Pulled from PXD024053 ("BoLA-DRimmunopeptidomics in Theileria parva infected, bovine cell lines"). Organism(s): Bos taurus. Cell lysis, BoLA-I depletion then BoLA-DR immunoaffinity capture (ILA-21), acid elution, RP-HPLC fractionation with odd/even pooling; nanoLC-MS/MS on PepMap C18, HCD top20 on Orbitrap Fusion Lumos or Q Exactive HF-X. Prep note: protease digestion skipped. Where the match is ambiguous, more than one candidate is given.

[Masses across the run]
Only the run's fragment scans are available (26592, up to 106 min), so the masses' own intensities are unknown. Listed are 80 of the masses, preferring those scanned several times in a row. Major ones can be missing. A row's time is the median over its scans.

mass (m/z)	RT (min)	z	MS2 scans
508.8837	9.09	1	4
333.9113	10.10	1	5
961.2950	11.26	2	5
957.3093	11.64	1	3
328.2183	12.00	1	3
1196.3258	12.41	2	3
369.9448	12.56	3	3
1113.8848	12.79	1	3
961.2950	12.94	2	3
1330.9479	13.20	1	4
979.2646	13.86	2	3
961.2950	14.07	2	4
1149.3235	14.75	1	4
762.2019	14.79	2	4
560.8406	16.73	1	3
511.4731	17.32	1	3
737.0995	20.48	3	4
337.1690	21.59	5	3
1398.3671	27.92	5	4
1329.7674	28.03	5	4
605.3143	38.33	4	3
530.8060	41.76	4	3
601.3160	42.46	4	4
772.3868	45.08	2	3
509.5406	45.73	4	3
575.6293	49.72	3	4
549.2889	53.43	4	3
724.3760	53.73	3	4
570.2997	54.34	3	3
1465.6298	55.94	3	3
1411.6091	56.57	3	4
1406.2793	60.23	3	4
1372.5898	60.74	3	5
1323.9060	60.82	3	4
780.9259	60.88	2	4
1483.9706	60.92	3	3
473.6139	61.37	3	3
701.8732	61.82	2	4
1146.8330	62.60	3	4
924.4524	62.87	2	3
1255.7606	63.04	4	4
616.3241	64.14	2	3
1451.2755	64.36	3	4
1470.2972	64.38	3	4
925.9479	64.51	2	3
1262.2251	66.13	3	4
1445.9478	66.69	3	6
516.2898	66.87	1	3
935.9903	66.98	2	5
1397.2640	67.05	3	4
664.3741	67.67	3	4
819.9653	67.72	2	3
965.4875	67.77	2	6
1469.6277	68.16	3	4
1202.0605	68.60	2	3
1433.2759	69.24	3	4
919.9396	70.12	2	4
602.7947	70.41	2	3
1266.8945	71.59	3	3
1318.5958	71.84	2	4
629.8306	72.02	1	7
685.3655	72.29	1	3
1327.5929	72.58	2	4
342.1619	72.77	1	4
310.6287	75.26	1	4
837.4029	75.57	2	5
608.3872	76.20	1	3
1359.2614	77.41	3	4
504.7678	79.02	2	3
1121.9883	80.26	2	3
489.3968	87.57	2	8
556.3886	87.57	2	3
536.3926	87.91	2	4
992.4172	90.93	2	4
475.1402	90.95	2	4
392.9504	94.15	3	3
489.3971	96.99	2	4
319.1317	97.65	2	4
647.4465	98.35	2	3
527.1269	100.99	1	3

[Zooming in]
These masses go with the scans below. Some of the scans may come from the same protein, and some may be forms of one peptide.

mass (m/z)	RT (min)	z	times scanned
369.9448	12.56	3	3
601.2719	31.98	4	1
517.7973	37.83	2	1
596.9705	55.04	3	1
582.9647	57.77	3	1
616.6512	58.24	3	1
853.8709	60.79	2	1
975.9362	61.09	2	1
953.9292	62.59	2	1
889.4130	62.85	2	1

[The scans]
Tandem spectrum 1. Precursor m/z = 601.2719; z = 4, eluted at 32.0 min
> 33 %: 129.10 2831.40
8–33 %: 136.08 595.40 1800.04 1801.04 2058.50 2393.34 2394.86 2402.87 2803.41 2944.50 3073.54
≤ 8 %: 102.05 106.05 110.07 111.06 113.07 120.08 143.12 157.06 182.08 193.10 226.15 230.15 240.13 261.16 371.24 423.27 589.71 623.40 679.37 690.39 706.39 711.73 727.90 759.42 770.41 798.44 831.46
Peak identities: no assignments
Possible sequences: none found

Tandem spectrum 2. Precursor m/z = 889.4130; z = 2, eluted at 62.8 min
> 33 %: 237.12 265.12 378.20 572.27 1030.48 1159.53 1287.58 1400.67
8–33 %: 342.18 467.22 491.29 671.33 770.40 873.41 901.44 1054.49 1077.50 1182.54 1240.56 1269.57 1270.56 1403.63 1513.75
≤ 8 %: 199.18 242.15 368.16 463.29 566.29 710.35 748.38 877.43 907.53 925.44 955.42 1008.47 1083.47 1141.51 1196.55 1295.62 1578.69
Peak identities: 710.35 -> y6, 873.41 -> y7, 1077.50 -> y9, 1240.56 -> y10, 1403.63 -> y11
Possible sequences:
  ISSSYYGFYGISYRD: 90%
Likely co-fragmented peptide: TYIIQEEMVVTEHVS, charge 2, m/z 889.44; its peaks: 265.12 -> b2, 342.18 -> y3, 378.20 -> b3, 491.29 -> b4, 572.27 -> y5, 671.33 -> y6, 748.38 -> b6, 770.40 -> y7, 901.44 -> y8, 1008.47 -> b8, 1030.48 -> y9, 1159.53 -> y10, 1287.58 -> y11, 1400.67 -> y12, 1513.75 -> y13

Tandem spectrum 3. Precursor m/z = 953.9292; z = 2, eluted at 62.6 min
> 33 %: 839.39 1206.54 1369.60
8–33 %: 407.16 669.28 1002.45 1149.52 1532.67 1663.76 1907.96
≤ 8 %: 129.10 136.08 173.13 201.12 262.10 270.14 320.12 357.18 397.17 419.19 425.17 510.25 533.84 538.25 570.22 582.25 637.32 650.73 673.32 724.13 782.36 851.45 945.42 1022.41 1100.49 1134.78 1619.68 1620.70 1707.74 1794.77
Compared with scan 2, the neutral mass is about 129.03 Da heavier. Shifted by that mass: that scan's y6 to 839.39 (y7 here), y7 to 1002.45 (y8 here), y9 to 1206.54 (y10 here), y10 to 1369.60 (y11 here), y11 to 1532.67 (y12 here).
Peak identities: 419.19 -> y3, 582.25 -> y4, 669.28 -> y5, 782.36 -> y6, 839.39 -> y7, 1002.45 -> y8, 1149.52 -> y9, 1206.54 -> y10, 1369.60 -> y11, 1532.67 -> y12, 1619.68 -> y13, 201.12 -> b2, 538.25 -> b5, 270.14 -> b3-H2O, 357.18 -> b4-H2O, 173.13 -> a2, 510.25 -> a5, 262.10 -> internal SSS, 425.17 -> internal SSSY, 136.08 -> immonium Y, 1620.70 -> y13 13C
Possible sequences:
  ISSSYYGFYGISYRDE: 99%

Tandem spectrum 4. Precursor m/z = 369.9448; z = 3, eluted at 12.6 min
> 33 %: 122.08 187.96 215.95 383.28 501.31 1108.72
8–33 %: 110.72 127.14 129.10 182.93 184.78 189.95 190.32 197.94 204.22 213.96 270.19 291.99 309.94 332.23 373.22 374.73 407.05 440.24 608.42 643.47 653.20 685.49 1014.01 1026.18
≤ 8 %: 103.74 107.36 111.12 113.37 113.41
Peak identities: no assignments
Possible sequences: no confident match

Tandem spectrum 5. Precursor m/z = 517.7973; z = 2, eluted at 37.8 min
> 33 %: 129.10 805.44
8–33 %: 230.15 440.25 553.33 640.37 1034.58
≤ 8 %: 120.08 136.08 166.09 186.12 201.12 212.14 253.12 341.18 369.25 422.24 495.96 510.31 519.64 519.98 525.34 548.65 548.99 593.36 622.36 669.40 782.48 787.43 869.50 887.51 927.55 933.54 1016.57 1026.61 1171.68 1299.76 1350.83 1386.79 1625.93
Peak identities: 166.09 -> y1, 253.12 -> y2, 593.36 -> y5, 805.44 -> y7, 933.54 -> y8, 230.15 -> b2, 669.40 -> b6, 782.48 -> b7, 869.50 -> b8, 787.43 -> y7-H2O, 212.14 -> b2-H2O, 1034.58 -> prec, 201.12 -> internal IS, 341.18 -> internal KPD, 440.25 -> internal PDKV, 553.33 -> internal PDKVI, 640.37 -> internal PDKVIS, 120.08 -> immonium F
Possible sequences:
  TKPDKVISF: 95%

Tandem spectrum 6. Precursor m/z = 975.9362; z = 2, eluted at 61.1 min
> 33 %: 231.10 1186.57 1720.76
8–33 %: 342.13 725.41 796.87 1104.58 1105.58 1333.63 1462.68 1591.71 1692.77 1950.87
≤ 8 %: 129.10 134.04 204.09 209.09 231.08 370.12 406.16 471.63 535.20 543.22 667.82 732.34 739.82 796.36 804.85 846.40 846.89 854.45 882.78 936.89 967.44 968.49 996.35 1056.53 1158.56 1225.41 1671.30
Peak identities: 134.04 -> y1, 231.10 -> y2, 725.41 -> b6, 854.45 -> b7, 968.49 -> b8, 1186.57 -> b10, 1333.63 -> b11, 1462.68 -> b12, 1591.71 -> b13, 796.36 -> b13²⁺, 1720.76 -> b14, 342.13 -> y3-H2O, 1692.77 -> a14, 406.16 -> internal FEE, 535.20 -> internal FEEE
Possible sequences:
  LPRNMIENSMFEEEPD: 99%

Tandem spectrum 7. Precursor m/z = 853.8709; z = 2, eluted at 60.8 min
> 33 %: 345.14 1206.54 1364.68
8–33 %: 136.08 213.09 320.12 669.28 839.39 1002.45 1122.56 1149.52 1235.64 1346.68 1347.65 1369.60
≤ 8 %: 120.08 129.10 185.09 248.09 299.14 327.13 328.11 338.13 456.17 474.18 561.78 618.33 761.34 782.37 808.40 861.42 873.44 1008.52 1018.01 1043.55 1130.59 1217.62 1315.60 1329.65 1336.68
Compared with scan 3, the neutral mass is about 200.12 Da lighter. Shared peaks include that scan's y5, y6, y7, y8, y9, y10 and y11. Moved by the same mass: that scan's b5 to 338.13 (b3 here).
Peak identities: 669.28 -> y5, 782.37 -> y6, 839.39 -> y7, 1002.45 -> y8, 1149.52 -> y9, 1206.54 -> y10, 1369.60 -> y11, 338.13 -> b3, 320.12 -> b3-H2O, 120.08 -> immonium F, 136.08 -> immonium Y
Possible sequences:
  SSYYGFYGISYRDE: 99%

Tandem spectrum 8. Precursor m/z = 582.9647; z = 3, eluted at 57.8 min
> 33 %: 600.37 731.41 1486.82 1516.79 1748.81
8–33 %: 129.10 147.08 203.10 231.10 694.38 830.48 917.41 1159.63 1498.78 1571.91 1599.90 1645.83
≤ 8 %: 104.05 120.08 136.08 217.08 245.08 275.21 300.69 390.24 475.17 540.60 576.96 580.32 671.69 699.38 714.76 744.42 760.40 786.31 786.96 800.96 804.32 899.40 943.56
Peak identities: 275.21 -> y2, 390.24 -> y3, 600.37 -> y5, 300.69 -> y5²⁺, 731.41 -> y6, 830.48 -> y7, 943.56 -> y8, 1159.63 -> y10, 580.32 -> y10²⁺, 694.38 -> y12²⁺, 1516.79 -> y13, 1645.83 -> y14, 231.10 -> b2, 475.17 -> b4, 804.32 -> b7, 917.41 -> b8, 129.10 -> y1-H2O, 1498.78 -> y13-H2O, 786.31 -> b7-H2O, 899.40 -> b8-H2O, 203.10 -> a2, 576.96 -> prec-H2O³⁺, 217.08 -> internal SE, 245.08 -> internal ED, 104.05 -> immonium M
Possible sequences:
  TEEDISELVMPIDKK: 99%

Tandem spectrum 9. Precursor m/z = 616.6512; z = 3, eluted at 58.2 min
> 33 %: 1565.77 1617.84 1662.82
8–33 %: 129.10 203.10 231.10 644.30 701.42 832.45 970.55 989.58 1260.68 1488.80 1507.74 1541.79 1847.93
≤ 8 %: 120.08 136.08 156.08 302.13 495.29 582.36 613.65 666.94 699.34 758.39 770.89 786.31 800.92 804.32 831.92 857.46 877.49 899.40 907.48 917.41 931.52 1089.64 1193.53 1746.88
Compared with scan 8, this peptide measures about 101.06 Da heavier. Shared peaks include scan 8's b2, b7 and b8. Shifted by that mass: scan 8's y5 to 701.42 (y6 here), y6 to 832.45 (y7 here), y7 to 931.52 (y8 here), y10 to 1260.68 (y11 here), y13 to 1617.84 (y14 here).
Peak identities: 701.42 -> y6, 832.45 -> y7, 931.52 -> y8, 1260.68 -> y11, 1488.80 -> y13, 1617.84 -> y14, 1746.88 -> y15, 231.10 -> b2, 804.32 -> b7, 917.41 -> b8, 786.31 -> b7-H2O, 899.40 -> b8-H2O, 203.10 -> a2, 1847.93 -> prec, 582.36 -> internal PIDKK
Possible sequences:
  TEEDISELVMPIDKKT: 99%

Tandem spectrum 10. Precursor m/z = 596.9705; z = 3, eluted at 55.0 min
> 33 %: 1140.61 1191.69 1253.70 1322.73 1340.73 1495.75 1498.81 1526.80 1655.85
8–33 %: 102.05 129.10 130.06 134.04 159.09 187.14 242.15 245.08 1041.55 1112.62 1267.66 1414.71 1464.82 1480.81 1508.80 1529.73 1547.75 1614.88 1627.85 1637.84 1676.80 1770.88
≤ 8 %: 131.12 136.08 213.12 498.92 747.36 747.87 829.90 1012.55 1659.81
Peak identities: 134.04 -> y1, 1547.75 -> y12, 242.15 -> b2, 1041.55 -> b8, 1140.61 -> b9, 1253.70 -> b10, 1340.73 -> b11, 1526.80 -> b12, 1655.85 -> b13, 245.08 -> y2-H2O, 1529.73 -> y12-H2O, 1322.73 -> b11-H2O, 1508.80 -> b12-H2O, 1637.84 -> b13-H2O, 1112.62 -> a9, 1498.81 -> a12, 1627.85 -> a13, 102.05 -> immonium E, 136.08 -> immonium Y, 159.09 -> immonium W
Possible sequences:
  LQEYLTRHVISWED: 99%

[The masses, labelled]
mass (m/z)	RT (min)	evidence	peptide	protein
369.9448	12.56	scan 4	no label	-
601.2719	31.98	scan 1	no label	-
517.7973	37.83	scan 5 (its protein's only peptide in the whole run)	TKPDKVISF	DLGAP5 (rests on one peptide)
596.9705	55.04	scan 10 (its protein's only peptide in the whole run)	LQEYLTRHVISWED	TGFBR2 (rests on one peptide)
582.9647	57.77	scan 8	TEEDISELVMPIDKK	Bone marrow stromal antigen 2 (A0A3Q1MAZ1)
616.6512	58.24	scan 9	TEEDISELVMPIDKKT	Bone marrow stromal antigen 2 (A0A3Q1MAZ1)
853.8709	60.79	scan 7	SSYYGFYGISYRDE	LNPEP
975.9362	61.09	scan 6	LPRNMIENSMFEEEPD	LNPEP
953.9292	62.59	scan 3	ISSSYYGFYGISYRDE	LNPEP
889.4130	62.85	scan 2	ISSSYYGFYGISYRD	LNPEP

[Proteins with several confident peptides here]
- Scans 2, 3, 6 and 7: 4 peptides of Leucyl-cystinyl aminopeptidase (LNPEP, A0A3Q1MG97). These scans cover residues 11-26 and 267-282 of its 1055 residues.
- Scans 8 and 9: 2 peptides of Bone marrow stromal antigen 2 (LOC618737, A0A3Q1MAZ1). These scans cover residues 10-25 of its 175 residues.